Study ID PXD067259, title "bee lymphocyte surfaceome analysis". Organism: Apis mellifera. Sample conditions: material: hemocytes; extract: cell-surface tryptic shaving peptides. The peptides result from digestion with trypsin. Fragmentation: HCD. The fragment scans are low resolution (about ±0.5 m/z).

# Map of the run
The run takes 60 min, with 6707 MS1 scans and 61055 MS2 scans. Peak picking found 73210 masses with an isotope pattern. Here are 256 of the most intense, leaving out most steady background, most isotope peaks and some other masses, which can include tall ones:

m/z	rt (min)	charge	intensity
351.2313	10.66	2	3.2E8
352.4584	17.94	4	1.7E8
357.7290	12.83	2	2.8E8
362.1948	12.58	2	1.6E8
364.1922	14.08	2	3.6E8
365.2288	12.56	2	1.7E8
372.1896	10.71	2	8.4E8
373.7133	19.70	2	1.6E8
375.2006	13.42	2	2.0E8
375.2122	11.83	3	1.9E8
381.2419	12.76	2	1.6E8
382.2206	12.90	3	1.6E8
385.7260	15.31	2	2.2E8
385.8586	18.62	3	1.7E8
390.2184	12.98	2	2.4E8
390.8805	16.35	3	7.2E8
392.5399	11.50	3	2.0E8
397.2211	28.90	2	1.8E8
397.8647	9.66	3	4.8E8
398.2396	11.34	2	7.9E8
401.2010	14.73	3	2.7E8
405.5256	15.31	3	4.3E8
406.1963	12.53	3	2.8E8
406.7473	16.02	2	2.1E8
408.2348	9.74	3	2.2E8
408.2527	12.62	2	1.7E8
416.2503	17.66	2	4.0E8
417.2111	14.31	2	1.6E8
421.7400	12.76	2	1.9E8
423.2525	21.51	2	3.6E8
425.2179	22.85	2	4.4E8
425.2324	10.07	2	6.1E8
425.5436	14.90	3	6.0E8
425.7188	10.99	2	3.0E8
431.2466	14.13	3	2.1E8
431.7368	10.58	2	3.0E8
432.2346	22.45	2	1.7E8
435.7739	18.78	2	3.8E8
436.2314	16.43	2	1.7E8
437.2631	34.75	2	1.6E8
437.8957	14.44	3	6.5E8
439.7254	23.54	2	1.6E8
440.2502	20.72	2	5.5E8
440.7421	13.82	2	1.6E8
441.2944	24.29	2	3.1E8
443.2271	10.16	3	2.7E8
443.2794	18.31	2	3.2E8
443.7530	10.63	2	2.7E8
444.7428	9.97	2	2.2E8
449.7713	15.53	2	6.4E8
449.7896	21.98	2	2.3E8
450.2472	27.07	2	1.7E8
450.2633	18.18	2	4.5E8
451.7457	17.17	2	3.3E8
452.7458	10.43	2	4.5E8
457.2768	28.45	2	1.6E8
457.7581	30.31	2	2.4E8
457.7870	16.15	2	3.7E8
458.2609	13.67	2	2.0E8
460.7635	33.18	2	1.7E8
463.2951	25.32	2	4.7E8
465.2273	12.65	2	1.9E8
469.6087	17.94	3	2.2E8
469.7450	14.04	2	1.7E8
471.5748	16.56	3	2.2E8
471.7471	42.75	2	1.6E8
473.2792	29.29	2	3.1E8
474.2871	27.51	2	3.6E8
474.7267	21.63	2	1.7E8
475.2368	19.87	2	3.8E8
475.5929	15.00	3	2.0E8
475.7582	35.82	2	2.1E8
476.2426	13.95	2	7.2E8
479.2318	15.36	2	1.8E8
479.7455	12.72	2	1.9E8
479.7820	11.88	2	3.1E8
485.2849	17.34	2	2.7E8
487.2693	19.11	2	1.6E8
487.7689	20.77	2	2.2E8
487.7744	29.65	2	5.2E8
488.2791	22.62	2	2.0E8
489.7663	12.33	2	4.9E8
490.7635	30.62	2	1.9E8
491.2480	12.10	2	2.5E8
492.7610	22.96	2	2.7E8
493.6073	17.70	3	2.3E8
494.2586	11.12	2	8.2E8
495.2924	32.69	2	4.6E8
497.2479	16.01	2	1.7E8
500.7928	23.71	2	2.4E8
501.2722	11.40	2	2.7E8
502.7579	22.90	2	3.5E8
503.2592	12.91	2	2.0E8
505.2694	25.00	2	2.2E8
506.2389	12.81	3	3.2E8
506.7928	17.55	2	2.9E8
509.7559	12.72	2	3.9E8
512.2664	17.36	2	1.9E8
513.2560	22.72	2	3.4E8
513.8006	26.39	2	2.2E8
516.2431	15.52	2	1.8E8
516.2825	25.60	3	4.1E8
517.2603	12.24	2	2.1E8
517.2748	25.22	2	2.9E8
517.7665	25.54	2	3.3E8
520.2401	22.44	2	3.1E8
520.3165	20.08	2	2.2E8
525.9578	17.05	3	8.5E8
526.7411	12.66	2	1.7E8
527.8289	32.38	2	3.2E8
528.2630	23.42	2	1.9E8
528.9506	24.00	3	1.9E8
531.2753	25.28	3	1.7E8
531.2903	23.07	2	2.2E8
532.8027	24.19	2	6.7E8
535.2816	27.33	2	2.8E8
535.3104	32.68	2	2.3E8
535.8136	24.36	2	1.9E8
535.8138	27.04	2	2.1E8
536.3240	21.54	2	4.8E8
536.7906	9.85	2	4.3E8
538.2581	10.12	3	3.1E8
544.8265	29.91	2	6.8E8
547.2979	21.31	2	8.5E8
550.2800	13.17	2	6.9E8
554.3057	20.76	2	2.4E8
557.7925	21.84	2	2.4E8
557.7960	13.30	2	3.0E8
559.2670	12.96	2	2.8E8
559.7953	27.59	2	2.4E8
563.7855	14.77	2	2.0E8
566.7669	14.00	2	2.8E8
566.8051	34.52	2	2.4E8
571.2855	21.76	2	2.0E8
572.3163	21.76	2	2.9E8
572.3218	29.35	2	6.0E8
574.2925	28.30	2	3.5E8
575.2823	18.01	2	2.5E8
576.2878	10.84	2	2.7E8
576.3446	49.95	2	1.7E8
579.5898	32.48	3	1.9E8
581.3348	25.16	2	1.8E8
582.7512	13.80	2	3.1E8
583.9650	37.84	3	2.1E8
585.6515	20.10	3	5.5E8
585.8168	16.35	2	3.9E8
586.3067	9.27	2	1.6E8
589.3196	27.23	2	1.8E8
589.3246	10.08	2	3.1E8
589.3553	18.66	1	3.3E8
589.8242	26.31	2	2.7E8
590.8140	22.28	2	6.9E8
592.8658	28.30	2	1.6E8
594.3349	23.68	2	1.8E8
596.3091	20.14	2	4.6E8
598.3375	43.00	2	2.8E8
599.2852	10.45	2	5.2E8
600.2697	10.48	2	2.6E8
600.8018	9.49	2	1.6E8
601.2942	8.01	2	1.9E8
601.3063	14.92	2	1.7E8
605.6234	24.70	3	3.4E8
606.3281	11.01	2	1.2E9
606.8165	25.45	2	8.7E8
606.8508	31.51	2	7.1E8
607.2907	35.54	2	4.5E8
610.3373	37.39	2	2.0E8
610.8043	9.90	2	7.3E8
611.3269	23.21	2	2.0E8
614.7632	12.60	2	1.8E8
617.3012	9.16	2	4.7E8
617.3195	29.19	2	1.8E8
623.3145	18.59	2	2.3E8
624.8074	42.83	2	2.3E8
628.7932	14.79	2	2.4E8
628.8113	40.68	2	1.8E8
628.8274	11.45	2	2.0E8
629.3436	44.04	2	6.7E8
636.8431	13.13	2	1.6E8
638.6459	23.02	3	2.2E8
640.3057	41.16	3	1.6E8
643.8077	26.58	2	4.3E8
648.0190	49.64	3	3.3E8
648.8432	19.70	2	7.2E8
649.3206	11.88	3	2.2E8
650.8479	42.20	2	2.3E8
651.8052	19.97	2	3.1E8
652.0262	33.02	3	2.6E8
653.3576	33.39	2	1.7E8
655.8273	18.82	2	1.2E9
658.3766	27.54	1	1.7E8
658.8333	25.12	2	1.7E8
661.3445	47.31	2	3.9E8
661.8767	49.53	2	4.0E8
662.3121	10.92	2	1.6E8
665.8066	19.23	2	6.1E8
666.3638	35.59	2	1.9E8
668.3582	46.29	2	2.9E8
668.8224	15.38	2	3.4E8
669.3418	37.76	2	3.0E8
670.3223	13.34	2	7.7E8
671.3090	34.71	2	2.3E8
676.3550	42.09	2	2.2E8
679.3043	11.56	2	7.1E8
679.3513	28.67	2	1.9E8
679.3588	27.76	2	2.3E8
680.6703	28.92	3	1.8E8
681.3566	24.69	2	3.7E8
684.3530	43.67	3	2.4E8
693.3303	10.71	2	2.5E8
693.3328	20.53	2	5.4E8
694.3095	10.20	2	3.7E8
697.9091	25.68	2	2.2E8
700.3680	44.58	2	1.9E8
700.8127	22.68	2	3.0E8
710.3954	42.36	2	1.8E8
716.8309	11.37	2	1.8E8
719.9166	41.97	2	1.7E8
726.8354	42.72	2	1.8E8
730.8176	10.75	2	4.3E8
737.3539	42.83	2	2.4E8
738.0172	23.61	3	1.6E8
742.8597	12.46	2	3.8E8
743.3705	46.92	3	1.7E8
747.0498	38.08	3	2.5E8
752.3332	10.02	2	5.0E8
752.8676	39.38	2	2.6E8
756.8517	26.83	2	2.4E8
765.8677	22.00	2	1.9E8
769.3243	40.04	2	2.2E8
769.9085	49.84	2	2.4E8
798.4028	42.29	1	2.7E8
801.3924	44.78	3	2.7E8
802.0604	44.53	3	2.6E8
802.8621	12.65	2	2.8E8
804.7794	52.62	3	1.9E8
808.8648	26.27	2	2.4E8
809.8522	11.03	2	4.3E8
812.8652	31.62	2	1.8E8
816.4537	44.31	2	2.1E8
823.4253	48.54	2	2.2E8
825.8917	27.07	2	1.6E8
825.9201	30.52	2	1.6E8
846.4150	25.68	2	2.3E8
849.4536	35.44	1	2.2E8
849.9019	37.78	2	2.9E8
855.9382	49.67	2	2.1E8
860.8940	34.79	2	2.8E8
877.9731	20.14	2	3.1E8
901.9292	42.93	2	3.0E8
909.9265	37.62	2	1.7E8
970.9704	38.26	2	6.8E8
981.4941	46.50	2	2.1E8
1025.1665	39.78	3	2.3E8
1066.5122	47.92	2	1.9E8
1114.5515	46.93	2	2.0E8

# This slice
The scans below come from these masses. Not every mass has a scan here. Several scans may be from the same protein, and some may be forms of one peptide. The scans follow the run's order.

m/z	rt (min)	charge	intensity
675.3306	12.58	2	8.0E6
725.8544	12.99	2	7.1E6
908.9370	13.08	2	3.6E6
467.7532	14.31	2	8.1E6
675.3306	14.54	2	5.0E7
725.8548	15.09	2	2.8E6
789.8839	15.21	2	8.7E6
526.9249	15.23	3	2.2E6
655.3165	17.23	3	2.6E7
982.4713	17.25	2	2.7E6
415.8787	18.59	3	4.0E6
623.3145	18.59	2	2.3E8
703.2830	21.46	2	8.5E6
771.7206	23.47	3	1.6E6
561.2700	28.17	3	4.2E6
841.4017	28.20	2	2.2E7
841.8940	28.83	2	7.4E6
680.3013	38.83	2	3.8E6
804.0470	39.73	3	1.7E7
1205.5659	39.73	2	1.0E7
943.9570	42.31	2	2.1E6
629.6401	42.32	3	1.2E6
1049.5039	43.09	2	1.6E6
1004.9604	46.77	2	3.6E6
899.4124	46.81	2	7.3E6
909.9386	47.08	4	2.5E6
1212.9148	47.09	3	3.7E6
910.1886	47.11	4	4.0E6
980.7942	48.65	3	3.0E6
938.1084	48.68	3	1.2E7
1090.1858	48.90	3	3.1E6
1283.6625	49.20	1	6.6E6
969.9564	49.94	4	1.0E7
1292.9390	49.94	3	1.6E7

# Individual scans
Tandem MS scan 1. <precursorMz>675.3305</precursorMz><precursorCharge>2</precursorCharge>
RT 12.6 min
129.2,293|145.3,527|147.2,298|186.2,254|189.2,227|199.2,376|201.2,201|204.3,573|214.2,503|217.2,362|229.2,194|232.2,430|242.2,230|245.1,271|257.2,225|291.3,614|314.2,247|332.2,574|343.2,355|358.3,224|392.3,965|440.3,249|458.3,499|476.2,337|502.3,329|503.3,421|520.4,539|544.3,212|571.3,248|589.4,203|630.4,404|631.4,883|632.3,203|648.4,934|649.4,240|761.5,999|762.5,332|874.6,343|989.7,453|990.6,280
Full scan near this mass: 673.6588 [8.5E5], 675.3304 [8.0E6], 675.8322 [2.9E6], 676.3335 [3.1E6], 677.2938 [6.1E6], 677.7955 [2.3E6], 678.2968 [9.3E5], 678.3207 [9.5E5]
Leading candidate: SGSEDLTQQISGK [99%]
Protein: Bee antiviral protein-1 (bap-1, A0A222LPT2)
Identified fragments:
129.2: y1-H2O
145.3: b2
147.2: y1
186.2: y2-H2O
204.3: y2 or a3
214.2: b3-H2O
232.2: b3
291.3: y3
343.2: b4-H2O
458.3: b5-H2O
476.2: b5
571.3: b6-H2O
589.4: b6
761.5: y7
762.5: y7 isotope
874.6: y8
989.7: y9
990.6: y9 isotope

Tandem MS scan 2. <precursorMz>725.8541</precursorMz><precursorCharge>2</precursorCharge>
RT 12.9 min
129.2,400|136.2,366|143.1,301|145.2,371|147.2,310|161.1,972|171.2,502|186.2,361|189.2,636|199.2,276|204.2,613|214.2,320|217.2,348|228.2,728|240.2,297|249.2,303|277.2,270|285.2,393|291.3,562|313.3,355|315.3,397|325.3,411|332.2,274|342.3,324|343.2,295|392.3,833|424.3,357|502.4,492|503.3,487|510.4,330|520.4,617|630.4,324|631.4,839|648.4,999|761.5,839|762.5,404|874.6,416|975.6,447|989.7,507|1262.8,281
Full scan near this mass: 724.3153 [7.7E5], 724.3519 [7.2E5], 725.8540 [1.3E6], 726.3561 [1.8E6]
Compared with scan 1, the neutral mass is about 101.05 Da heavier. The peaks in common include scan 1's y1, y3, y7, y8 and y9.
Leading candidate: TSGSEDLTQQISGK [99%]
Protein: Bee antiviral protein-1 (bap-1, A0A222LPT2)
Identified fragments:
129.2: y1-H2O
147.2: y1
161.1: a2
171.2: b2-H2O
186.2: y2-H2O
189.2: b2
204.2: y2
228.2: b3-H2O
291.3: y3
315.3: b4-H2O
761.5: y7
762.5: y7 isotope
874.6: y8
989.7: y9
1262.8: y12

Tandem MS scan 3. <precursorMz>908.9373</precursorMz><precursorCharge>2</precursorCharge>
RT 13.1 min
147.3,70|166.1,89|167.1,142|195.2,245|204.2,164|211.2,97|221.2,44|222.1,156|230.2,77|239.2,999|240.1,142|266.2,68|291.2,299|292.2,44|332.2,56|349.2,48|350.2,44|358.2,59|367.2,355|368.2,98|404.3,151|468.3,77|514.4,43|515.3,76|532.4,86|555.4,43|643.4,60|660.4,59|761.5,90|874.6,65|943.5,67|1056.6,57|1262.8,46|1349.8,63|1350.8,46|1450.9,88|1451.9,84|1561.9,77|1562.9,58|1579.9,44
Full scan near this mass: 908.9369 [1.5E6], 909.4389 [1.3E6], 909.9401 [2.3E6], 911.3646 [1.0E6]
Against scan 2, this peptide measures about 366.17 Da heavier. Recurring here: that scan's y1, y2, y3, y7, y8 and y12. Moved by the same mass: scan 2's b2 to 555.4 (b5 here).
Leading candidate: THQTSGSEDLTQQISGK [99%]
Protein: Bee antiviral protein-1 (bap-1, A0A222LPT2)
Identified fragments:
147.3: y1
204.2: y2
211.2: a2
221.2: b2-H2O
222.1: b2-NH3
239.2: b2
291.2: y3
349.2: b3-H2O
367.2: b3
368.2: b3 isotope
404.3: y4
468.3: b4
514.4: y5-H2O
515.3: y5-NH3
532.4: y5
555.4: b5
660.4: y6
761.5: y7
874.6: y8
943.5: b9
1056.6: b10
1262.8: y12
1349.8: y13
1350.8: y13 isotope
1450.9: y14
1451.9: y14 isotope
1561.9: y15-NH3
1562.9: y15-NH3 isotope

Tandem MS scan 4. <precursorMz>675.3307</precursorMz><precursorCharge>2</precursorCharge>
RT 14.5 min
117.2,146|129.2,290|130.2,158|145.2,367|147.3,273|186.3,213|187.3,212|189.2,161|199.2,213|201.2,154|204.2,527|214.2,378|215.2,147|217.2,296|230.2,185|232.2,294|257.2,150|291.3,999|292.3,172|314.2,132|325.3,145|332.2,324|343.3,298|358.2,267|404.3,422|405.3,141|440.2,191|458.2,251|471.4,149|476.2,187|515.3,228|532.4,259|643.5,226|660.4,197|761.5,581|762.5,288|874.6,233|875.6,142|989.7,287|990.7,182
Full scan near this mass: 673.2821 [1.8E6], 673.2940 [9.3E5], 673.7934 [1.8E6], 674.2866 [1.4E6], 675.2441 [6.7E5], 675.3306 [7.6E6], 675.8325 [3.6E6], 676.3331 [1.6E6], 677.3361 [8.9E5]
The same precursor as scan 1, but 2 min later. Shared peaks include that scan's b2, b3, b5, y1, y3, y7, y8 and y9.
Leading candidate: SGSEDLTQQISGK [99%]
Protein: Bee antiviral protein-1 (bap-1, A0A222LPT2)
Identified fragments:
117.2: a2
129.2: y1-H2O
145.2: b2
147.3: y1
186.3: y2-H2O
204.2: y2 or a3
214.2: b3-H2O
232.2: b3
291.3: y3
343.3: b4-H2O
404.3: y4
405.3: y4 isotope
458.2: b5-H2O
476.2: b5
515.3: y5-NH3
532.4: y5
643.5: y6-NH3
660.4: y6
761.5: y7
762.5: y7 isotope
874.6: y8
875.6: y8 isotope
989.7: y9
990.7: y9 isotope

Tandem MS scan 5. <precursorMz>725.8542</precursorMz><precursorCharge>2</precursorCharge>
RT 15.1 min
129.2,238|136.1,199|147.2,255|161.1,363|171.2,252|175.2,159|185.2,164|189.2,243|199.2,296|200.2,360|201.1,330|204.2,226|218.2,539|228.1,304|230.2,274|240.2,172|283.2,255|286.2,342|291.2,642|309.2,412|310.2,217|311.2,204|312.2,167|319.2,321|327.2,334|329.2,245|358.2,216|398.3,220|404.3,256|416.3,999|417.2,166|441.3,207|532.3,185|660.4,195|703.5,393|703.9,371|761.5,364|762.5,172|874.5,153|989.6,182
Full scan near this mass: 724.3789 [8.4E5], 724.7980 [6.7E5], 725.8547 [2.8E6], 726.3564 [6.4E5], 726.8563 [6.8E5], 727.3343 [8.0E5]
The same precursor as scan 2, but 2 min later. The peaks in common include that scan's b2, y1, y2, y3, y7, y8 and y9.
Leading candidate: TSGSEDLTQQISGK [99%]
Protein: Bee antiviral protein-1 (bap-1, A0A222LPT2)
Identified fragments:
129.2: y1-H2O
147.2: y1
161.1: a2
171.2: b2-H2O
189.2: b2
204.2: y2
218.2: a3
228.1: b3-H2O
291.2: y3
404.3: y4
532.3: y5
660.4: y6
761.5: y7
762.5: y7 isotope
874.5: y8
989.6: y9

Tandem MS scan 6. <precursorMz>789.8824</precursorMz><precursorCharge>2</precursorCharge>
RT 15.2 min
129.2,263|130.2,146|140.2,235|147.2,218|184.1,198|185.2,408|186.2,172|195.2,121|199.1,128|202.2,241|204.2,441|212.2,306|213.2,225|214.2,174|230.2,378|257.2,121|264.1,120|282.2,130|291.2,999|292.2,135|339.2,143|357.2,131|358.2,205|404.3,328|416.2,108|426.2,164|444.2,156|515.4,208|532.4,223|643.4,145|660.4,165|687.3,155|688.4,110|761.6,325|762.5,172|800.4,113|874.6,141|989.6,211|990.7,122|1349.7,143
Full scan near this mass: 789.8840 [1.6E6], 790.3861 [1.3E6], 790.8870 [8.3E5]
Compared with scan 5, this peptide measures about 128.06 Da heavier. Recurring here: scan 5's y2, y3, y4, y5, y6, y7, y8 and y9.
Leading candidate: QTSGSEDLTQQISGK [99%]
Protein: Bee antiviral protein-1 (bap-1, A0A222LPT2)
Identified fragments:
129.2: y1-H2O
147.2: y1
202.2: a2
204.2: y2
212.2: b2-H2O
230.2: b2
291.2: y3
357.2: b4-NH3
404.3: y4
444.2: b5-NH3
515.4: y5-NH3
532.4: y5
643.4: y6-NH3
660.4: y6
687.3: b7-H2O
761.6: y7
762.5: y7 isotope
800.4: b8-H2O
874.6: y8
989.6: y9
990.7: y9 isotope
1349.7: y13

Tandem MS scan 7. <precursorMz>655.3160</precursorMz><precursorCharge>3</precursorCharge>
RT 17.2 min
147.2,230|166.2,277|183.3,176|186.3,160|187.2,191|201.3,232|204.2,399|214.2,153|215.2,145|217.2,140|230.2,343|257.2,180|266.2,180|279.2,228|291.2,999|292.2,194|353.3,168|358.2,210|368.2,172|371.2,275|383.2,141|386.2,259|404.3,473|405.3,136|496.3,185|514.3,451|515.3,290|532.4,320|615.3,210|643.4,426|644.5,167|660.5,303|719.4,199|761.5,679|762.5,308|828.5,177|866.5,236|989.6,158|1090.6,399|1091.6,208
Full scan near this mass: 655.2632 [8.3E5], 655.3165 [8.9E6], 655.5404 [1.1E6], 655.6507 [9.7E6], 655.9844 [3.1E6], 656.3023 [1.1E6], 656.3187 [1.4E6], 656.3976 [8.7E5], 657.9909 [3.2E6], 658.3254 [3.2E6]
Compared with scan 3, the neutral mass is about 147.07 Da heavier. Shared peaks include that scan's y1, y2, y3, y4, y5, y6 and y7. Moved by the same mass: that scan's b2 to 386.2 (b3 here), b3 to 514.3 (b4 here), b4 to 615.3 (b5 here), b9 to 1090.6 (b10 here).
Leading candidate: FTHQTSGSEDLTQQISGK [99%]
Protein: Bee antiviral protein-1 (bap-1, A0A222LPT2)
Identified fragments:
147.2: y1
186.3: y2-H2O
187.2: y2-NH3
204.2: y2
291.2: y3
358.2: a3
368.2: b3-H2O
386.2: b3
404.3: y4
405.3: y4 isotope
496.3: b4-H2O
514.3: b4
532.4: y5
615.3: b5
643.4: y6-NH3
644.5: y6-NH3 isotope
660.5: y6
761.5: y7
762.5: y7 isotope
828.5: b8-H2O or b15-H2O^2
989.6: y9
1090.6: b10
1091.6: b10 isotope

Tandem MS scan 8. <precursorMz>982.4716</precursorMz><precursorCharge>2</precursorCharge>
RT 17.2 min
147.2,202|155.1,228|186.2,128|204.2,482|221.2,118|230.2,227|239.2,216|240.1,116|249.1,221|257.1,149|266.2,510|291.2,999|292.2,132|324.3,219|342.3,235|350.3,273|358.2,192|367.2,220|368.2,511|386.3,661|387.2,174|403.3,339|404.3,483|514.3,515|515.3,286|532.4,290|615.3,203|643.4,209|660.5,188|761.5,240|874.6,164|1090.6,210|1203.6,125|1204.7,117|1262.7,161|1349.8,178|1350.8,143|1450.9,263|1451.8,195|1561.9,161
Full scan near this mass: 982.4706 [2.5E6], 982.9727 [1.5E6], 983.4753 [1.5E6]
The same neutral mass as scan 7, at another charge and at about the same time. The peaks in common include scan 7's b10, y1, y2, y3, y4, y5, y6 and y7.
Leading candidate: FTHQTSGSEDLTQQISGK [99%]
Protein: Bee antiviral protein-1 (bap-1, A0A222LPT2)
Identified fragments:
147.2: y1
186.2: y2-H2O
204.2: y2
221.2: a2
249.1: b2
291.2: y3
358.2: a3
368.2: b3-H2O
386.3: b3
387.2: b3 isotope
404.3: y4
514.3: b4
532.4: y5
615.3: b5
643.4: y6-NH3
660.5: y6
761.5: y7
874.6: y8
1090.6: b10
1203.6: b11
1204.7: b11 isotope
1262.7: y12
1349.8: y13
1350.8: y13 isotope
1450.9: y14
1451.8: y14 isotope

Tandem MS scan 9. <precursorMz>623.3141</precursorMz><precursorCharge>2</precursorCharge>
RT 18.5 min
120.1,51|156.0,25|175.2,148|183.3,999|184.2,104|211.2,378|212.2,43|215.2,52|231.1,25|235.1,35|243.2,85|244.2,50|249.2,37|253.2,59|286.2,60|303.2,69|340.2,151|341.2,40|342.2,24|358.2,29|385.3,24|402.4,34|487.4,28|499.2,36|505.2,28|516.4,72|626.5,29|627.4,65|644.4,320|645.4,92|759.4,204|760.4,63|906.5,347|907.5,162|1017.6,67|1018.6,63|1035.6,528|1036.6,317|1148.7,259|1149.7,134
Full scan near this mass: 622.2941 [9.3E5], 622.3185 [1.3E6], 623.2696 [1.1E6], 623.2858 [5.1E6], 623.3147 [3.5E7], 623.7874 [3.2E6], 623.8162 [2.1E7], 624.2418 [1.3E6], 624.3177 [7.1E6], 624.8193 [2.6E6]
Leading candidate: PLEFDQNVQR [99%]
Protein: Bee antiviral protein-1 (bap-1, A0A222LPT2)
Identified fragments:
120.1: imm. F
175.2: y1
183.3: a2
211.2: b2
286.2: y2-NH3
303.2: y2
340.2: b3
385.3: y3-NH3
402.4: y3
487.4: b4
499.2: y4-NH3
516.4: y4
626.5: y5-H2O
627.4: y5-NH3
644.4: y5
645.4: y5 isotope
759.4: y6
760.4: y6 isotope
906.5: y7
907.5: y7 isotope
1017.6: y8-H2O
1035.6: y8
1036.6: y8 isotope
1148.7: y9
1149.7: y9 isotope

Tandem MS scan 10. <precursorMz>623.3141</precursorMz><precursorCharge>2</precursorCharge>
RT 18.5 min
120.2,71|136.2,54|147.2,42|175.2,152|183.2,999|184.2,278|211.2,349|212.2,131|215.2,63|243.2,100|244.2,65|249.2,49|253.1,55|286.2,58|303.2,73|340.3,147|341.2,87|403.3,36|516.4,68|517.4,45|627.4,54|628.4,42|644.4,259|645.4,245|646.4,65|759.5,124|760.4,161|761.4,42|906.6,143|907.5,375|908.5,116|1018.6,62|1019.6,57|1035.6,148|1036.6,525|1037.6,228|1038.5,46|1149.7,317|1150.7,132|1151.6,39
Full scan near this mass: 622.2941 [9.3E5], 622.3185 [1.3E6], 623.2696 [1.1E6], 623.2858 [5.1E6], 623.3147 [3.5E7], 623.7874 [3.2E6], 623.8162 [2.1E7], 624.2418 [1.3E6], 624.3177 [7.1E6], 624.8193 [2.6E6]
The same precursor as scan 9 and at about the same time. The peaks in common include that scan's b3, y1, y2, y4, y5, y6, y7 and y8.
Leading candidate: PLEFDQNVQR [99%]
Protein: Bee antiviral protein-1 (bap-1, A0A222LPT2)
Identified fragments:
120.2: imm. F
175.2: y1
183.2: a2
211.2: b2
286.2: y2-NH3
303.2: y2
340.3: b3
516.4: y4
627.4: y5-NH3
644.4: y5
759.5: y6
906.6: y7
1018.6: y8-NH3
1035.6: y8

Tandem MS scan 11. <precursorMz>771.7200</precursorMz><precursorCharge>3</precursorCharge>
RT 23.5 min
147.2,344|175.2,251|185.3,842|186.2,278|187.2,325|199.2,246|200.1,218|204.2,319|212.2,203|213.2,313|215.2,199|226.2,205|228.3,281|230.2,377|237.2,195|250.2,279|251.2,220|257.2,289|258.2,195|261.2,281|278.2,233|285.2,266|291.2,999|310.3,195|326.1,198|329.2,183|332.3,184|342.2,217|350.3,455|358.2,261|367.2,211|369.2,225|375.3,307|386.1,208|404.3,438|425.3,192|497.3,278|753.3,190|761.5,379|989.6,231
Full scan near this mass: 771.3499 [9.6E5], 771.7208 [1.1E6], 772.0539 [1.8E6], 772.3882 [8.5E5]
Against scan 8, the neutral mass is about 349.21 Da heavier. Shared peaks include scan 8's y1, y2, y3, y4 and y7.
Leading candidate: LVHFTHQTSGSEDLTQQISGK [90%]
Protein: Bee antiviral protein-1 (bap-1, A0A222LPT2)
Identified fragments:
147.2: y1
185.3: a2
187.2: y2-NH3
204.2: y2
213.2: b2
291.2: y3
332.3: b3-H2O
350.3: b3
404.3: y4
497.3: b4
761.5: y7
989.6: y9

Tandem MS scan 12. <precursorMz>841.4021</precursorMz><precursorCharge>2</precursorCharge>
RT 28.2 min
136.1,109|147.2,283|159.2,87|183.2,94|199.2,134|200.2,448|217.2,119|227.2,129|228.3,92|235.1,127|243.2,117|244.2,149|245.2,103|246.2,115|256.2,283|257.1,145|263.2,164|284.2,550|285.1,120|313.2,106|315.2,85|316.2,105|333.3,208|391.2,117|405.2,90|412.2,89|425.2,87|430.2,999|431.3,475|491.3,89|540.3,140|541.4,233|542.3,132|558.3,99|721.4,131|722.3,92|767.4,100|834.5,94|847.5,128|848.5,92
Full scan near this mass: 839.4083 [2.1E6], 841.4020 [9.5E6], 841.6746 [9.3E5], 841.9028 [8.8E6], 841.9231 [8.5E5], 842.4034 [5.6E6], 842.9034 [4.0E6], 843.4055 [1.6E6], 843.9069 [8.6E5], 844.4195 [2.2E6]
Leading candidate: FDQNSQQIYQPWK [99%]
Protein: Bee antiviral protein-1 (bap-1, A0A222LPT2)
Identified fragments:
136.1: imm. Y
147.2: y1
159.2: imm. W
235.1: a2
263.2: b2
315.2: y2-H2O
316.2: y2-NH3
333.3: y2
391.2: b3
412.2: y3-H2O
430.2: y3
540.3: y4-H2O
558.3: y4
721.4: y5
834.5: y6

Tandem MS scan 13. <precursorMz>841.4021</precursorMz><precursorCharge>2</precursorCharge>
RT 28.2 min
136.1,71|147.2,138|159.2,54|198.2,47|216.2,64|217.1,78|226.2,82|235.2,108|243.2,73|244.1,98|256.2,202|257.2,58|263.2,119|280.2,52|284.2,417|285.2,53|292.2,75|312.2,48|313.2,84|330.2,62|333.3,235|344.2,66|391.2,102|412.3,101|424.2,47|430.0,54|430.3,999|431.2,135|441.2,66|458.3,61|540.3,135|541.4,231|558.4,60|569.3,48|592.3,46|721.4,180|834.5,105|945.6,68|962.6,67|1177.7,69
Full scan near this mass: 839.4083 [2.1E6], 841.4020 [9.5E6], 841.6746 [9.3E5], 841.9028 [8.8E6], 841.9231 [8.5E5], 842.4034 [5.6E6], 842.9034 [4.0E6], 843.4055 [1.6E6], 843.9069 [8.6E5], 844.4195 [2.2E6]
The same precursor as scan 12 and at about the same time. The peaks in common include that scan's b2, b3, y1, y2, y3, y4, y5 and y6.
Leading candidate: FDQNSQQIYQPWK [99%]
Protein: Bee antiviral protein-1 (bap-1, A0A222LPT2)
Identified fragments:
136.1: imm. Y
147.2: y1
159.2: imm. W
235.2: a2
263.2: b2
333.3: y2
391.2: b3
412.3: y3-H2O
430.3: y3
431.2: y3 isotope
540.3: y4-H2O
541.4: y4-NH3
558.4: y4
592.3: b5
721.4: y5
834.5: y6
945.6: y7-NH3
962.6: y7
1177.7: y9

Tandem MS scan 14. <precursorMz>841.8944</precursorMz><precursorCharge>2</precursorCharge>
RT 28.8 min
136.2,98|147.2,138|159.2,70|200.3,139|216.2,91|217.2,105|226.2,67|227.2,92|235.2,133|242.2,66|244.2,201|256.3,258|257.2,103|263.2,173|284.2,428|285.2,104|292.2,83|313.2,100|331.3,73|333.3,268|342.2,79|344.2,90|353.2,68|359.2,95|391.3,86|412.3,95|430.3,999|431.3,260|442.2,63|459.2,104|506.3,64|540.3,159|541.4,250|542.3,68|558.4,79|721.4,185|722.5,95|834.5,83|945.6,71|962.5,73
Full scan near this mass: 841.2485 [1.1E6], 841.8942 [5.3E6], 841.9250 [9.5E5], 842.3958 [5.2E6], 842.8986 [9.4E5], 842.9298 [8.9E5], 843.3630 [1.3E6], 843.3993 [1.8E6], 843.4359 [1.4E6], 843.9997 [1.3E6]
Relative to scan 12, the neutral mass is about 0.98 Da heavier. Shared peaks include scan 12's b2, b3, y1, y2, y3, y4 and y6.
Leading candidate: FDQN[Deamidated]SQQIYQPWK [90%]
Protein: Bee antiviral protein-1 (bap-1, A0A222LPT2)
Identified fragments:
136.2: imm. Y
147.2: y1
159.2: imm. W
235.2: a2
263.2: b2
333.3: y2
391.3: b3
412.3: y3-H2O
430.3: y3
431.3: y3 isotope
506.3: b4
540.3: y4-H2O
541.4: y4-NH3
542.3: y4-NH3 isotope
558.4: y4
721.4: y5 or b6
834.5: y6
945.6: y7-NH3

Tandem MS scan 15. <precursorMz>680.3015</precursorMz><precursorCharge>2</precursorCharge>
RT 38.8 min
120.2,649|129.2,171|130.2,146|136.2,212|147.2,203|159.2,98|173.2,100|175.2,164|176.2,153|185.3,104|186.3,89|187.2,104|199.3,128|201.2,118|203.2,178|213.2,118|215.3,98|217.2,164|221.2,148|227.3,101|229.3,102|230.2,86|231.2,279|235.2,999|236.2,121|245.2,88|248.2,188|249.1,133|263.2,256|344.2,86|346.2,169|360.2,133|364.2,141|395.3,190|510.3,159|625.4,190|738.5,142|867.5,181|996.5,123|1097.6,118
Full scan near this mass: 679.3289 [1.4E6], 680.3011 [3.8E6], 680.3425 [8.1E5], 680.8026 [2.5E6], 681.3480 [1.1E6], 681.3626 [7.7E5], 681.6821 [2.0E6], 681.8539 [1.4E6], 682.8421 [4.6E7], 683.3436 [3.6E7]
Leading candidate: DFTEEIDDFTK [99%]
Protein: Bee antiviral protein-1 (bap-1, A0A222LPT2)
Identified fragments:
120.2: imm. F
129.2: y1-H2O
147.2: y1
231.2: y2-NH3
235.2: a2
245.2: b2-H2O
248.2: y2
263.2: b2
346.2: b3-H2O
364.2: b3
395.3: y3
510.3: y4
625.4: y5
738.5: y6
867.5: y7
996.5: y8
1097.6: y9

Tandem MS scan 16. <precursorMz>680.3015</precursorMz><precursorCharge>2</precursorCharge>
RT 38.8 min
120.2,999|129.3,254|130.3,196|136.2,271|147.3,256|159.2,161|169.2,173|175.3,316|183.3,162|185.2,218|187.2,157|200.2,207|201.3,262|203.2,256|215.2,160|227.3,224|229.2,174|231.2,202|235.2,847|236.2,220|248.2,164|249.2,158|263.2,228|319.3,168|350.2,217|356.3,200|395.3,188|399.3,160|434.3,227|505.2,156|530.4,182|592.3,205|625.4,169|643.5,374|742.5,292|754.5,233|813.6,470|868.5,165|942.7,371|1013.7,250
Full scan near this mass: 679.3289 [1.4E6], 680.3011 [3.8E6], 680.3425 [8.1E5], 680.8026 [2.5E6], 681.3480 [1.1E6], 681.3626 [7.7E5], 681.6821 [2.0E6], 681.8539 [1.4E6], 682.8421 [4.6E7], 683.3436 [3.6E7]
Same precursor as scan 15 and at about the same time. The peaks in common include scan 15's b2, y1, y2, y3 and y5.
Leading candidate: DFTEEIDDFTK [99%]
Protein: Bee antiviral protein-1 (bap-1, A0A222LPT2)
Identified fragments:
120.2: imm. F
147.3: y1
231.2: y2-NH3
235.2: a2
248.2: y2
263.2: b2
395.3: y3
434.3: y7^2
625.4: y5

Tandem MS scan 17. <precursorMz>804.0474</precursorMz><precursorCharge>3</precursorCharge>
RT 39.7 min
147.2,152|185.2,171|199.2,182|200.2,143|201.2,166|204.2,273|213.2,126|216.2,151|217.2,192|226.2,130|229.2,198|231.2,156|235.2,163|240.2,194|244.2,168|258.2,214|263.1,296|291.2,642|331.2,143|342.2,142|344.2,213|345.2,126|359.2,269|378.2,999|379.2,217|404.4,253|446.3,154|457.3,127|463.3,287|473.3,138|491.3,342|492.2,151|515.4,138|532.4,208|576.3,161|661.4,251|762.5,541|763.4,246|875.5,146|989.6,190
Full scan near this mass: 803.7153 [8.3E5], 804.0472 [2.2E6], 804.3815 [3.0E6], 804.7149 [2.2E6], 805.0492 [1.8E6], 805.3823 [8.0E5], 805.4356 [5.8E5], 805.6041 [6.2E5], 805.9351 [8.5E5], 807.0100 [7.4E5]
Leading candidate: FDDLIEQTNESENLTEQISGK [99%]
Protein: Bee antiviral protein-1 (bap-1, A0A222LPT2)
Identified fragments:
147.2: y1
204.2: y2
235.2: a2
263.1: b2
291.2: y3
331.2: y6^2
378.2: b3
379.2: b3 isotope
404.4: y4
463.3: a4
473.3: b4-H2O
491.3: b4
492.2: b4 isotope
515.4: y5-NH3
532.4: y5
661.4: y6
762.5: y7
763.4: y7 isotope
875.5: y8
989.6: y9

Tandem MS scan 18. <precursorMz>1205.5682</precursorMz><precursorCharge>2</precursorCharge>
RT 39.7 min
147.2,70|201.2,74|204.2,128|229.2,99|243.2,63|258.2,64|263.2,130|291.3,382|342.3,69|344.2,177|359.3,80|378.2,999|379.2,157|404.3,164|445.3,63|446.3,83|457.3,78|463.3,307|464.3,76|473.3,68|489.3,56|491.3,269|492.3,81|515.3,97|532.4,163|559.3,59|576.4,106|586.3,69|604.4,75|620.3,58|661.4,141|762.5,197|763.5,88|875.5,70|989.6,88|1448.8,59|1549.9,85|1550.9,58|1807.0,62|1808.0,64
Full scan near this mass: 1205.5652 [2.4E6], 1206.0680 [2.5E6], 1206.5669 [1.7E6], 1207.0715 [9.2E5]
The same neutral mass as scan 17, in a different charge state and at about the same time. Recurring here: that scan's y2, y3, y4, y5, y6, y7, y8 and y9.
Leading candidate: FDDLIEQTNESENLTEQISGK [99%]
Protein: Bee antiviral protein-1 (bap-1, A0A222LPT2)
Identified fragments:
147.2: y1
204.2: y2
263.2: b2
291.3: y3
378.2: b3
379.2: b3 isotope
404.3: y4
463.3: a4
473.3: b4-H2O
491.3: b4
492.3: b4 isotope
515.3: y5-NH3
532.4: y5
576.4: a5
586.3: b5-H2O
604.4: b5
661.4: y6
762.5: y7
763.5: y7 isotope
875.5: y8
989.6: y9
1448.8: y13
1549.9: y14
1550.9: y14 isotope
1807.0: y16
1808.0: y16 isotope

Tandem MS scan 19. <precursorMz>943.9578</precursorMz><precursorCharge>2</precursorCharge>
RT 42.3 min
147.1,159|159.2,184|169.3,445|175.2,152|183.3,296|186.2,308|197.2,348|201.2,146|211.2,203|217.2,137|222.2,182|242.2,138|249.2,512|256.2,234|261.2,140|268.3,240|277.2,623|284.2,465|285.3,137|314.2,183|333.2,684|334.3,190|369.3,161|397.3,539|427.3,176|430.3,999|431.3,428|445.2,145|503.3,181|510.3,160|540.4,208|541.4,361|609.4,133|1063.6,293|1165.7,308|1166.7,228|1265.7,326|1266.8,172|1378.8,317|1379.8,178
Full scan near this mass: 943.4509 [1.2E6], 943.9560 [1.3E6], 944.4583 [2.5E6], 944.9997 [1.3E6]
Leading candidate: FEFGQISQQTYQPWK [99%]
Protein: Bee antiviral protein-1 (bap-1, A0A222LPT2)
Identified fragments:
147.1: y1
159.2: imm. W
249.2: a2
277.2: b2
333.2: y2
430.3: y3
540.4: y4-H2O
541.4: y4-NH3
609.4: b5
1165.7: y9

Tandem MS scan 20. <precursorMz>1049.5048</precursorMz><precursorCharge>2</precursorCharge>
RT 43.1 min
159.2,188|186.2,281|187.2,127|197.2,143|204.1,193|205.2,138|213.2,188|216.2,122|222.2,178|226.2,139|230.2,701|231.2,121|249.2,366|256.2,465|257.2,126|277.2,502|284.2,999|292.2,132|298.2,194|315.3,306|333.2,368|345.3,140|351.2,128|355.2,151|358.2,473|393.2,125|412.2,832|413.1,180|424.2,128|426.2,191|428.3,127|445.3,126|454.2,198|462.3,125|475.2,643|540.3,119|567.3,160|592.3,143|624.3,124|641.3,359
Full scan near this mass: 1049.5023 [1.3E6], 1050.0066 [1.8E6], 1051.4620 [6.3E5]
Compared with scan 19, the neutral mass is about 211.09 Da heavier. Recurring here: that scan's b2. Moved by the same mass: scan 19's y1 to 358.2 (y3 here), y3 to 641.3 (y5 here).
Leading candidate: FEFGQISQQTYQPWKPN [80%]
Protein: Bee antiviral protein-1 (bap-1, A0A222LPT2), if the peptide is right
Identified fragments:
159.2: imm. W
213.2: y2-NH3
230.2: y2
249.2: a2
277.2: b2
358.2: y3
424.2: b3
592.3: b5-NH3
624.3: y5-NH3
641.3: y5

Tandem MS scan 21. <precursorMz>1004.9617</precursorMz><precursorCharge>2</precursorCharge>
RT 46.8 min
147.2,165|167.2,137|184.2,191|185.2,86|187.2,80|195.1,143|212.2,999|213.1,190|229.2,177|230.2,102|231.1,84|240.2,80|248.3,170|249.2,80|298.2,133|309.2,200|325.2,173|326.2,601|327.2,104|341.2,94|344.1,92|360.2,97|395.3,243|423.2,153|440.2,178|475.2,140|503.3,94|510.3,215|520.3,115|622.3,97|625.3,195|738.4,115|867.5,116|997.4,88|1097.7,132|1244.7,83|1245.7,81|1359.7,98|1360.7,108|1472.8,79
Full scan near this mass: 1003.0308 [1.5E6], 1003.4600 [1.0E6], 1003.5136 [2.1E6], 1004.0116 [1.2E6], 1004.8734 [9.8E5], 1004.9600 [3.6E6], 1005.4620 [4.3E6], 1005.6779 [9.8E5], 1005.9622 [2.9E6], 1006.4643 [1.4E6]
Compared with scan 15, the neutral mass is about 649.32 Da heavier. Recurring here: scan 15's y1, y2, y3, y4, y5, y6, y7 and y9.
Leading candidate: PNNPNLDFTEEIDDFTK [99%]
Protein: Bee antiviral protein-1 (bap-1, A0A222LPT2)
Identified fragments:
147.2: y1
184.2: a2
195.1: b2-NH3
212.2: b2
248.3: y2
298.2: a3
309.2: b3-NH3
326.2: b3
395.3: y3
423.2: b4
510.3: y4
520.3: b5-NH3
622.3: a6
625.3: y5
738.4: y6
867.5: y7
1097.7: y9
1244.7: y10
1245.7: y10 isotope
1359.7: y11
1472.8: y12

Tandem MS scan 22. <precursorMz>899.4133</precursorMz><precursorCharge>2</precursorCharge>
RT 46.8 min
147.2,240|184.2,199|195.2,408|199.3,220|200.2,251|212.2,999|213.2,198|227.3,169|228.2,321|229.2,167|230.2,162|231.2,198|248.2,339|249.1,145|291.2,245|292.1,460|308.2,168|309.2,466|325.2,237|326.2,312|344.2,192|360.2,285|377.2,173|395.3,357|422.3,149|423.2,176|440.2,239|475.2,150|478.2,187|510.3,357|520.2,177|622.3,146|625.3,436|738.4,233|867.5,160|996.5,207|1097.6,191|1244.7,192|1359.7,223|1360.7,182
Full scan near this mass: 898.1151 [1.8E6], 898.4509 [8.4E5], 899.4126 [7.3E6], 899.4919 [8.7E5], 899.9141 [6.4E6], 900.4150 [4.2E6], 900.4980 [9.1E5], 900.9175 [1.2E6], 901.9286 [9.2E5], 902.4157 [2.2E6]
Against scan 21, this peptide measures about 211.10 Da lighter. Recurring here: that scan's y3, y4, y5, y6, y7, y9, y10 and y11. Moved by the same mass: scan 21's b4 to 212.2 (b2 here).
Leading candidate: NPNLDFTEEIDDFTK [99%]
Protein: Bee antiviral protein-1 (bap-1, A0A222LPT2)
Identified fragments:
147.2: y1
184.2: a2
195.2: b2-NH3
212.2: b2
231.2: y2-NH3
248.2: y2
308.2: b3-H2O
309.2: b3-NH3
326.2: b3
377.2: y3-H2O
395.3: y3
422.3: b4-NH3
510.3: y4
625.3: y5
738.4: y6
867.5: y7
996.5: y8
1097.6: y9
1244.7: y10
1359.7: y11
1360.7: y11 isotope

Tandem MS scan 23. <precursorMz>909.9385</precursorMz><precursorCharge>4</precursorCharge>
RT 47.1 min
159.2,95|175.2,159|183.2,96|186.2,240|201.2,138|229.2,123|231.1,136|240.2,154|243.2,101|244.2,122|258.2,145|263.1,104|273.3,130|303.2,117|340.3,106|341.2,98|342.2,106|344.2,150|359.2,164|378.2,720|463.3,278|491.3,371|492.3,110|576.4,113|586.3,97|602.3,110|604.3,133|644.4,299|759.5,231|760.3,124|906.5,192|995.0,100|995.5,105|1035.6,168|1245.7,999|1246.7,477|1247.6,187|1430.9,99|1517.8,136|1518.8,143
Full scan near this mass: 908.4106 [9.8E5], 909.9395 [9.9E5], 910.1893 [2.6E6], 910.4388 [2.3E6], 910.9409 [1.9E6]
Against scan 18, this peptide measures about 1226.60 Da heavier. The peaks in common include that scan's b2, b3, b4 and b5. Moved by the same mass: scan 18's y2 to 1430.9 (y12 here), y3 to 1517.8 (y13 here).
Leading candidate: FDDLIEQTNESENLTEQISGKPLEFDQNVQR [99%]
Protein: Bee antiviral protein-1 (bap-1, A0A222LPT2)
Identified fragments:
175.2: y1
263.1: b2
303.2: y2
378.2: b3
463.3: a4
491.3: b4
492.3: b4 isotope
576.4: a5
586.3: b5-H2O
604.3: b5
644.4: y5
759.5: y6
760.3: y6 isotope
906.5: y7
995.0: y17^2 or b17-H2O^2
1035.6: y8
1245.7: y10
1246.7: y10 isotope
1430.9: y12
1517.8: y13

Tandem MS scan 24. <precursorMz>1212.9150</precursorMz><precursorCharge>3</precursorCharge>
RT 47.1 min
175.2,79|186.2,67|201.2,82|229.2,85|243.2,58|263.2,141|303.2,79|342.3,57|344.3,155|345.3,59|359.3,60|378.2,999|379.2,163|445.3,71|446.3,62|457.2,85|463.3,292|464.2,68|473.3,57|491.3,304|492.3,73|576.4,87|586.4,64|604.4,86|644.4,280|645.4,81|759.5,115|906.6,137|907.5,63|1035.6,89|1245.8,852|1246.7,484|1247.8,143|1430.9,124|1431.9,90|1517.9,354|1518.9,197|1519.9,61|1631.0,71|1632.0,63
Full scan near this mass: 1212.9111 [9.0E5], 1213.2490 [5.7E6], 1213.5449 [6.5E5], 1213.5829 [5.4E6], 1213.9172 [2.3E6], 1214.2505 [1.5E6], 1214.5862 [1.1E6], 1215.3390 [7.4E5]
Same neutral mass as scan 23, in a different charge state and at about the same time. Shared peaks include that scan's y2, y5, y6, y7, y8, y10, y12 and y13.
Leading candidate: FDDLIEQTNESENLTEQISGKPLEFDQNVQR [99%]
Protein: Bee antiviral protein-1 (bap-1, A0A222LPT2)
Identified fragments:
175.2: y1
263.2: b2
303.2: y2
378.2: b3
379.2: b3 isotope
463.3: a4
473.3: b4-H2O
491.3: b4
492.3: b4 isotope
576.4: a5
586.4: b5-H2O
604.4: b5
644.4: y5
645.4: y5 isotope
759.5: y6
906.6: y7
907.5: y7 isotope
1035.6: y8
1245.8: y10
1246.7: y10 isotope
1430.9: y12
1431.9: y12 isotope
1517.9: y13
1518.9: y13 isotope
1631.0: y14
1632.0: y14 isotope

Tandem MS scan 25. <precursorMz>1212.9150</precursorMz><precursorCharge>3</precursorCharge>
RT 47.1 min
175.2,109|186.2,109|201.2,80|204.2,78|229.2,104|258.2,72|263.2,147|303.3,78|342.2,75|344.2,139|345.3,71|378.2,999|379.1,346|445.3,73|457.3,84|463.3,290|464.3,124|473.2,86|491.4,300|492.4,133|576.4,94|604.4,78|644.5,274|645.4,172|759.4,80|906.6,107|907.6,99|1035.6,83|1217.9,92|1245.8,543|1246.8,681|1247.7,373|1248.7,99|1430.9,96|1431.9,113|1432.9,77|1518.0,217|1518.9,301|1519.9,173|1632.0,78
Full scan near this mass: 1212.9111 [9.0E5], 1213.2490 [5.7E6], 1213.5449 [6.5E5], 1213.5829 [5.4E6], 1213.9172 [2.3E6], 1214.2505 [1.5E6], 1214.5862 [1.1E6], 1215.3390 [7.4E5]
The same precursor as scan 24 and at about the same time. Shared peaks include that scan's y1, y2, y5, y6, y7, y8, y10 and y12.
Leading candidate: FDDLIEQTNESENLTEQISGKPLEFDQNVQR [99%]
Protein: Bee antiviral protein-1 (bap-1, A0A222LPT2)
Identified fragments:
175.2: y1
263.2: b2
303.3: y2
378.2: b3
379.1: b3 isotope
463.3: a4
473.2: b4-H2O
491.4: b4
492.4: b4 isotope
576.4: a5
604.4: b5
644.5: y5
759.4: y6
906.6: y7
1035.6: y8
1245.8: y10
1430.9: y12

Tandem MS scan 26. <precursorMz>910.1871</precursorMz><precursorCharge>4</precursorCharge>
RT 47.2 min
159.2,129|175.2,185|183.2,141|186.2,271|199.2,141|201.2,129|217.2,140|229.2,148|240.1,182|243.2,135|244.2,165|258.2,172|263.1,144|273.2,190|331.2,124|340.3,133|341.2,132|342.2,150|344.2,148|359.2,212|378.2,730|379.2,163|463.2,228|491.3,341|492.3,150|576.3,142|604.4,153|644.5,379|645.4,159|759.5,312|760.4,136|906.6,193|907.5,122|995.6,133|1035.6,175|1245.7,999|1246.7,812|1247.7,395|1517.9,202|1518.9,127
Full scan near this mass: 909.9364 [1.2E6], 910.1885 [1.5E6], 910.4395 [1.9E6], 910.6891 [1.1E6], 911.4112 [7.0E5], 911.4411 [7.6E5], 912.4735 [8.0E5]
Leading candidate: FDDLIEQTNESENLTEQISGKPLEFDQNVQR via the M+1 peak [50%]; or FDDLIEQTNESENLTEQISGKPLEFDQN[Deamidated]VQR [15%]; or FDDLIEQTNESENLTEQISGKPLEFDQNVQ[Deamidated]R [5%]
Protein: Bee antiviral protein-1 (bap-1, A0A222LPT2), if the peptide is right
Identified fragments, taking the likeliest candidate:
175.2: y1
263.1: b2
378.2: b3
379.2: b3 isotope
463.2: a4
491.3: b4
492.3: b4 isotope
576.3: a5
604.4: b5
644.5: y5
645.4: y5 isotope
759.5: y6
760.4: y6 isotope
906.6: y7
907.5: y7 isotope
1035.6: y8
1245.7: y10
1246.7: y10 isotope
1517.9: y13
1518.9: y13 isotope

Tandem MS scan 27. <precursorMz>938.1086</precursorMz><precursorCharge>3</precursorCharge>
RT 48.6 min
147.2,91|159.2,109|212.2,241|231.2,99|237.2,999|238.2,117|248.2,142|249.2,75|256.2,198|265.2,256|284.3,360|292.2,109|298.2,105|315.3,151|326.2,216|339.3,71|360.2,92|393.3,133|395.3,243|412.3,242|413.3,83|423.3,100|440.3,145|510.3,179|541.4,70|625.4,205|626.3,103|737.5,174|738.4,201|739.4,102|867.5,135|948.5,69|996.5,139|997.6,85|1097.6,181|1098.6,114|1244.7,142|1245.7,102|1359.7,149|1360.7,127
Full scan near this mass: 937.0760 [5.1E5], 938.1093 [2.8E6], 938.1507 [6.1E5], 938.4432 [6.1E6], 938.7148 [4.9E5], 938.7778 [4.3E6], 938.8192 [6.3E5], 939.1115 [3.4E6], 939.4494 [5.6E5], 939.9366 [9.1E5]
Relative to scan 21, the neutral mass is about 803.40 Da heavier. Shared peaks include that scan's y3, y4, y5, y6, y7, y9, y10 and y11.
Leading candidate: TYQPWKPNNPNLDFTEEIDDFTK [99%]
Protein: Bee antiviral protein-1 (bap-1, A0A222LPT2)
Identified fragments:
147.2: y1
159.2: imm. W
231.2: y2-NH3
237.2: a2
248.2: y2
265.2: b2
393.3: b3
395.3: y3
510.3: y4
625.4: y5
626.3: y5 isotope
738.4: y6
739.4: y6 isotope
867.5: y7
996.5: y8
1097.6: y9
1098.6: y9 isotope
1244.7: y10
1245.7: y10 isotope
1359.7: y11
1360.7: y11 isotope

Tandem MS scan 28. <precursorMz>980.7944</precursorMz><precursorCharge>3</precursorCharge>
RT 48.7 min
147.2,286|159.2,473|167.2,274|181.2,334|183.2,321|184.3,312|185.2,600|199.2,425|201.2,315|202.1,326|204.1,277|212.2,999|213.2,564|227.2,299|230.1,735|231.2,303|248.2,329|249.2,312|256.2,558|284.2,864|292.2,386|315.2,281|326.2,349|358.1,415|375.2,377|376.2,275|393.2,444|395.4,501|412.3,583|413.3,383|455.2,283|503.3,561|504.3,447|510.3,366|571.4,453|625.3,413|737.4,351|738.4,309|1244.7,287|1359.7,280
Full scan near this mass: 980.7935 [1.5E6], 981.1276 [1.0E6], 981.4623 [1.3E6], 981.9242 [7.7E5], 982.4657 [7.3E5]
Against scan 27, this peptide measures about 128.06 Da heavier. The two peak together, so the shorter may have broken off the longer in the ion source. The peaks in common include scan 27's y1, y2, y3, y4, y5, y6, y10 and y11. Moved by the same mass: scan 27's b2 to 393.2 (b3 here).
Leading candidate: QTYQPWKPNNPNLDFTEEIDDFTK [90%]
Protein: Bee antiviral protein-1 (bap-1, A0A222LPT2)
Identified fragments:
147.2: y1
159.2: imm. W
202.1: a2
212.2: b2-H2O
230.1: b2
248.2: y2
375.2: b3-H2O
393.2: b3
395.4: y3
503.3: b4-H2O
510.3: y4
625.3: y5
738.4: y6
1244.7: y10
1359.7: y11

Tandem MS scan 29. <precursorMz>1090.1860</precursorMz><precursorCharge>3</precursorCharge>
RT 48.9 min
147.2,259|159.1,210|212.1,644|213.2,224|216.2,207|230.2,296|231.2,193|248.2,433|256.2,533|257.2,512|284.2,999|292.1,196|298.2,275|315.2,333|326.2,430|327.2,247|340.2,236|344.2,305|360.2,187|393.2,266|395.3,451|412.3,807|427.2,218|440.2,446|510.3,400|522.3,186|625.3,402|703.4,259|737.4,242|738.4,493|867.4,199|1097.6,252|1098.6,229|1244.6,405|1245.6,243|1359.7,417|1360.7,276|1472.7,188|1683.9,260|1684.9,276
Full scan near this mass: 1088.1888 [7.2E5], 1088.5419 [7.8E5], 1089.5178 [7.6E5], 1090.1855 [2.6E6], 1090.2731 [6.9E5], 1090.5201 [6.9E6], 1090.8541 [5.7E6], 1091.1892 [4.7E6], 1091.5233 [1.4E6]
Against scan 28, the neutral mass is about 328.17 Da heavier. Recurring here: scan 28's y1, y2, y3, y4, y5, y6, y10 and y11.
Leading candidate: ISQQTYQPWKPNNPNLDFTEEIDDFTK [90%]
Protein: Bee antiviral protein-1 (bap-1, A0A222LPT2)
Identified fragments:
147.2: y1
159.1: imm. W
230.2: y2-H2O
248.2: y2
395.3: y3
440.2: b4-NH3
510.3: y4
625.3: y5
703.4: b6-H2O
738.4: y6
867.4: y7
1097.6: y9
1244.6: y10
1245.6: y10 isotope
1359.7: y11
1360.7: y11 isotope
1472.7: y12
1683.9: y14
1684.9: y14 isotope

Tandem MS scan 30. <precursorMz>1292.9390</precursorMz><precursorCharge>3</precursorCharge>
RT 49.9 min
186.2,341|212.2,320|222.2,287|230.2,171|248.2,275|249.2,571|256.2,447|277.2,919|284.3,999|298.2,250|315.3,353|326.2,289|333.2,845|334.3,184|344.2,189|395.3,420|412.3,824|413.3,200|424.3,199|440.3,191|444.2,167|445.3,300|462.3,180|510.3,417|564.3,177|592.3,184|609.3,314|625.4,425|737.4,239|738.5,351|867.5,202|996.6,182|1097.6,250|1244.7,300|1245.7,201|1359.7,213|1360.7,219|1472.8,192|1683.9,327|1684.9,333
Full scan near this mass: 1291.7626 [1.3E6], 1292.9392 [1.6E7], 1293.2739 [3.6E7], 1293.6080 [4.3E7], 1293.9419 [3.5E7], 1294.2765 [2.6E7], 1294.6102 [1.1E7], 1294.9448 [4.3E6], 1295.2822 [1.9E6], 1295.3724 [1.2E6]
Relative to scan 29, the neutral mass is about 608.26 Da heavier. The peaks in common include scan 29's y5, y6, y7, y9, y10, y11, y12 and y14.
Leading candidate: FEFGQISQQTYQPWKPNNPNLDFTEEIDDFTK [90%]
Protein: Bee antiviral protein-1 (bap-1, A0A222LPT2)
Identified fragments:
230.2: y2-H2O
248.2: y2
249.2: a2
277.2: b2
395.3: y3
424.3: b3
510.3: y4
592.3: b5-NH3
609.3: b5
625.4: y5
738.5: y6
867.5: y7
996.6: y8
1097.6: y9
1244.7: y10
1245.7: y10 isotope
1359.7: y11
1360.7: y11 isotope
1472.8: y12
1683.9: y14
1684.9: y14 isotope

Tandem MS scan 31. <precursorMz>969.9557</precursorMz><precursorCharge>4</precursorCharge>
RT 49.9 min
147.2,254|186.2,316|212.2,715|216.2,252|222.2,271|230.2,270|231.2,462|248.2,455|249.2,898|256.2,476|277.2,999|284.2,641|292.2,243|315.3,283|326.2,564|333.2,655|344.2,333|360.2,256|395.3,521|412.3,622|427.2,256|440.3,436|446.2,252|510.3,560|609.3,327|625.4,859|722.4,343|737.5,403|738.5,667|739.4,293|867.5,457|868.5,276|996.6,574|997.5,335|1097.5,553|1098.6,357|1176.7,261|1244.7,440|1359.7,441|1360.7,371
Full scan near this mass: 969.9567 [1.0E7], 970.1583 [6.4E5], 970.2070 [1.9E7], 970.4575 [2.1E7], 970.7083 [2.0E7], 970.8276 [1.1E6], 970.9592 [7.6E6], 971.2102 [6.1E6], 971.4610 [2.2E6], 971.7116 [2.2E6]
The same neutral mass as scan 30, at another charge and at about the same time. The peaks in common include scan 30's y4, y5, y6, y7, y8, y9, y10 and y11.
Leading candidate: FEFGQISQQTYQPWKPNNPNLDFTEEIDDFTK [90%]
Protein: Bee antiviral protein-1 (bap-1, A0A222LPT2)
Identified fragments:
147.2: y1
230.2: y2-H2O
248.2: y2
249.2: a2
277.2: b2
395.3: y3
510.3: y4
609.3: b5
625.4: y5
722.4: b6
738.5: y6
739.4: y6 isotope
867.5: y7
868.5: y7 isotope
996.6: y8
997.5: y8 isotope
1097.5: y9
1098.6: y9 isotope
1244.7: y10
1359.7: y11
1360.7: y11 isotope

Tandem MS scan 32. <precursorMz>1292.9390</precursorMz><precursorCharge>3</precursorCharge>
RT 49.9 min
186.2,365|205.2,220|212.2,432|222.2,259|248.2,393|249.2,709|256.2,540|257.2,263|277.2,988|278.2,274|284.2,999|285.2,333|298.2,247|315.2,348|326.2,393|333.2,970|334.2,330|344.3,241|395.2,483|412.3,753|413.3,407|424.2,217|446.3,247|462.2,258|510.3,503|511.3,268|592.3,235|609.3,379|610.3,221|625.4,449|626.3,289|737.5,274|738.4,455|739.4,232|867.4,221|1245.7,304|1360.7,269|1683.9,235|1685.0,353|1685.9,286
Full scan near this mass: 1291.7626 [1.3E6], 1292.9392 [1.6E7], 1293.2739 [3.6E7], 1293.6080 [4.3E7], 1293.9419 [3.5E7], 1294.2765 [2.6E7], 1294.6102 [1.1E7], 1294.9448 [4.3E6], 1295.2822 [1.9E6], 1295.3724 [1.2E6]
The same precursor as scan 30 and at about the same time. Recurring here: that scan's b5, y2, y3, y4, y5, y6, y7 and y14.
Leading candidate: FEFGQISQQTYQPWKPNNPNLDFTEEIDDFTK [90%]
Protein: Bee antiviral protein-1 (bap-1, A0A222LPT2)
Identified fragments:
248.2: y2
249.2: a2
277.2: b2
395.2: y3
424.2: b3
510.3: y4
592.3: b5-NH3
609.3: b5
625.4: y5
738.4: y6
739.4: y6 isotope
867.4: y7
1683.9: y14

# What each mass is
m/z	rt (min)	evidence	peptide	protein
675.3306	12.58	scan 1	SGSEDLTQQISGK	bap-1
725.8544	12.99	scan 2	TSGSEDLTQQISGK	bap-1
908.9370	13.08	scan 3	THQTSGSEDLTQQISGK	bap-1
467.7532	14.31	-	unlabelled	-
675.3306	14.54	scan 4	SGSEDLTQQISGK	bap-1
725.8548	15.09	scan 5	TSGSEDLTQQISGK	bap-1
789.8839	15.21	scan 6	QTSGSEDLTQQISGK	bap-1
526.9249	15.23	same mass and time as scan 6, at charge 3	QTSGSEDLTQQISGK	bap-1
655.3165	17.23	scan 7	FTHQTSGSEDLTQQISGK	bap-1
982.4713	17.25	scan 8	FTHQTSGSEDLTQQISGK	bap-1
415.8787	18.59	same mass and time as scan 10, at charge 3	PLEFDQNVQR	bap-1
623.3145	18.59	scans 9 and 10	PLEFDQNVQR	bap-1
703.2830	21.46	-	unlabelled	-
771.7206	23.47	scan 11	LVHFTHQTSGSEDLTQQISGK	bap-1
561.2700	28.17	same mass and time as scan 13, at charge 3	FDQNSQQIYQPWK	bap-1
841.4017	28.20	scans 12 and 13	FDQNSQQIYQPWK	bap-1
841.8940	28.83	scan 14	FDQN[Deamidated]SQQIYQPWK	bap-1
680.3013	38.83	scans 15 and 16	DFTEEIDDFTK	bap-1
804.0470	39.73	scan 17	FDDLIEQTNESENLTEQISGK	bap-1
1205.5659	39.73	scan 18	FDDLIEQTNESENLTEQISGK	bap-1
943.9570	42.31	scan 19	FEFGQISQQTYQPWK	bap-1
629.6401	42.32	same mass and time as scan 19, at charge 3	FEFGQISQQTYQPWK	bap-1
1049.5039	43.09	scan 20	FEFGQISQQTYQPWKPN (uncertain)	bap-1, if the peptide is right
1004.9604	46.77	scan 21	PNNPNLDFTEEIDDFTK	bap-1
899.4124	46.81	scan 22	NPNLDFTEEIDDFTK	bap-1
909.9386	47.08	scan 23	FDDLIEQTNESENLTEQISGKPLEFDQNVQR	bap-1
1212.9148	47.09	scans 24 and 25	FDDLIEQTNESENLTEQISGKPLEFDQNVQR	bap-1
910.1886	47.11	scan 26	FDDLIEQTNESENLTEQISGKPLEFDQNVQR via the M+1 peak (only a guess)	bap-1, if the peptide is right
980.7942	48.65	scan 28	QTYQPWKPNNPNLDFTEEIDDFTK	bap-1
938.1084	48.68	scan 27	TYQPWKPNNPNLDFTEEIDDFTK	bap-1
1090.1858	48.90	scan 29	ISQQTYQPWKPNNPNLDFTEEIDDFTK	bap-1
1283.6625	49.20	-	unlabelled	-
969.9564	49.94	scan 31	FEFGQISQQTYQPWKPNNPNLDFTEEIDDFTK	bap-1
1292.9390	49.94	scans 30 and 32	FEFGQISQQTYQPWKPNNPNLDFTEEIDDFTK	bap-1

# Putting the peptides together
- Scans 1, 2, 3, 4, 5, 6, 7, 8, 9, 10, 11, 12, 13, 14, 15, 16, 17, 18, 19, 21, 22, 23, 24, 25, 27, 28, 29, 30, 31 and 32: 18 peptides of Bee antiviral protein-1 (bap-1, A0A222LPT2). These scans cover residues 915-927, 935-965, 979-999 and 1042-1073 of its 1511 residues. Scans 20 and 26 may belong here too.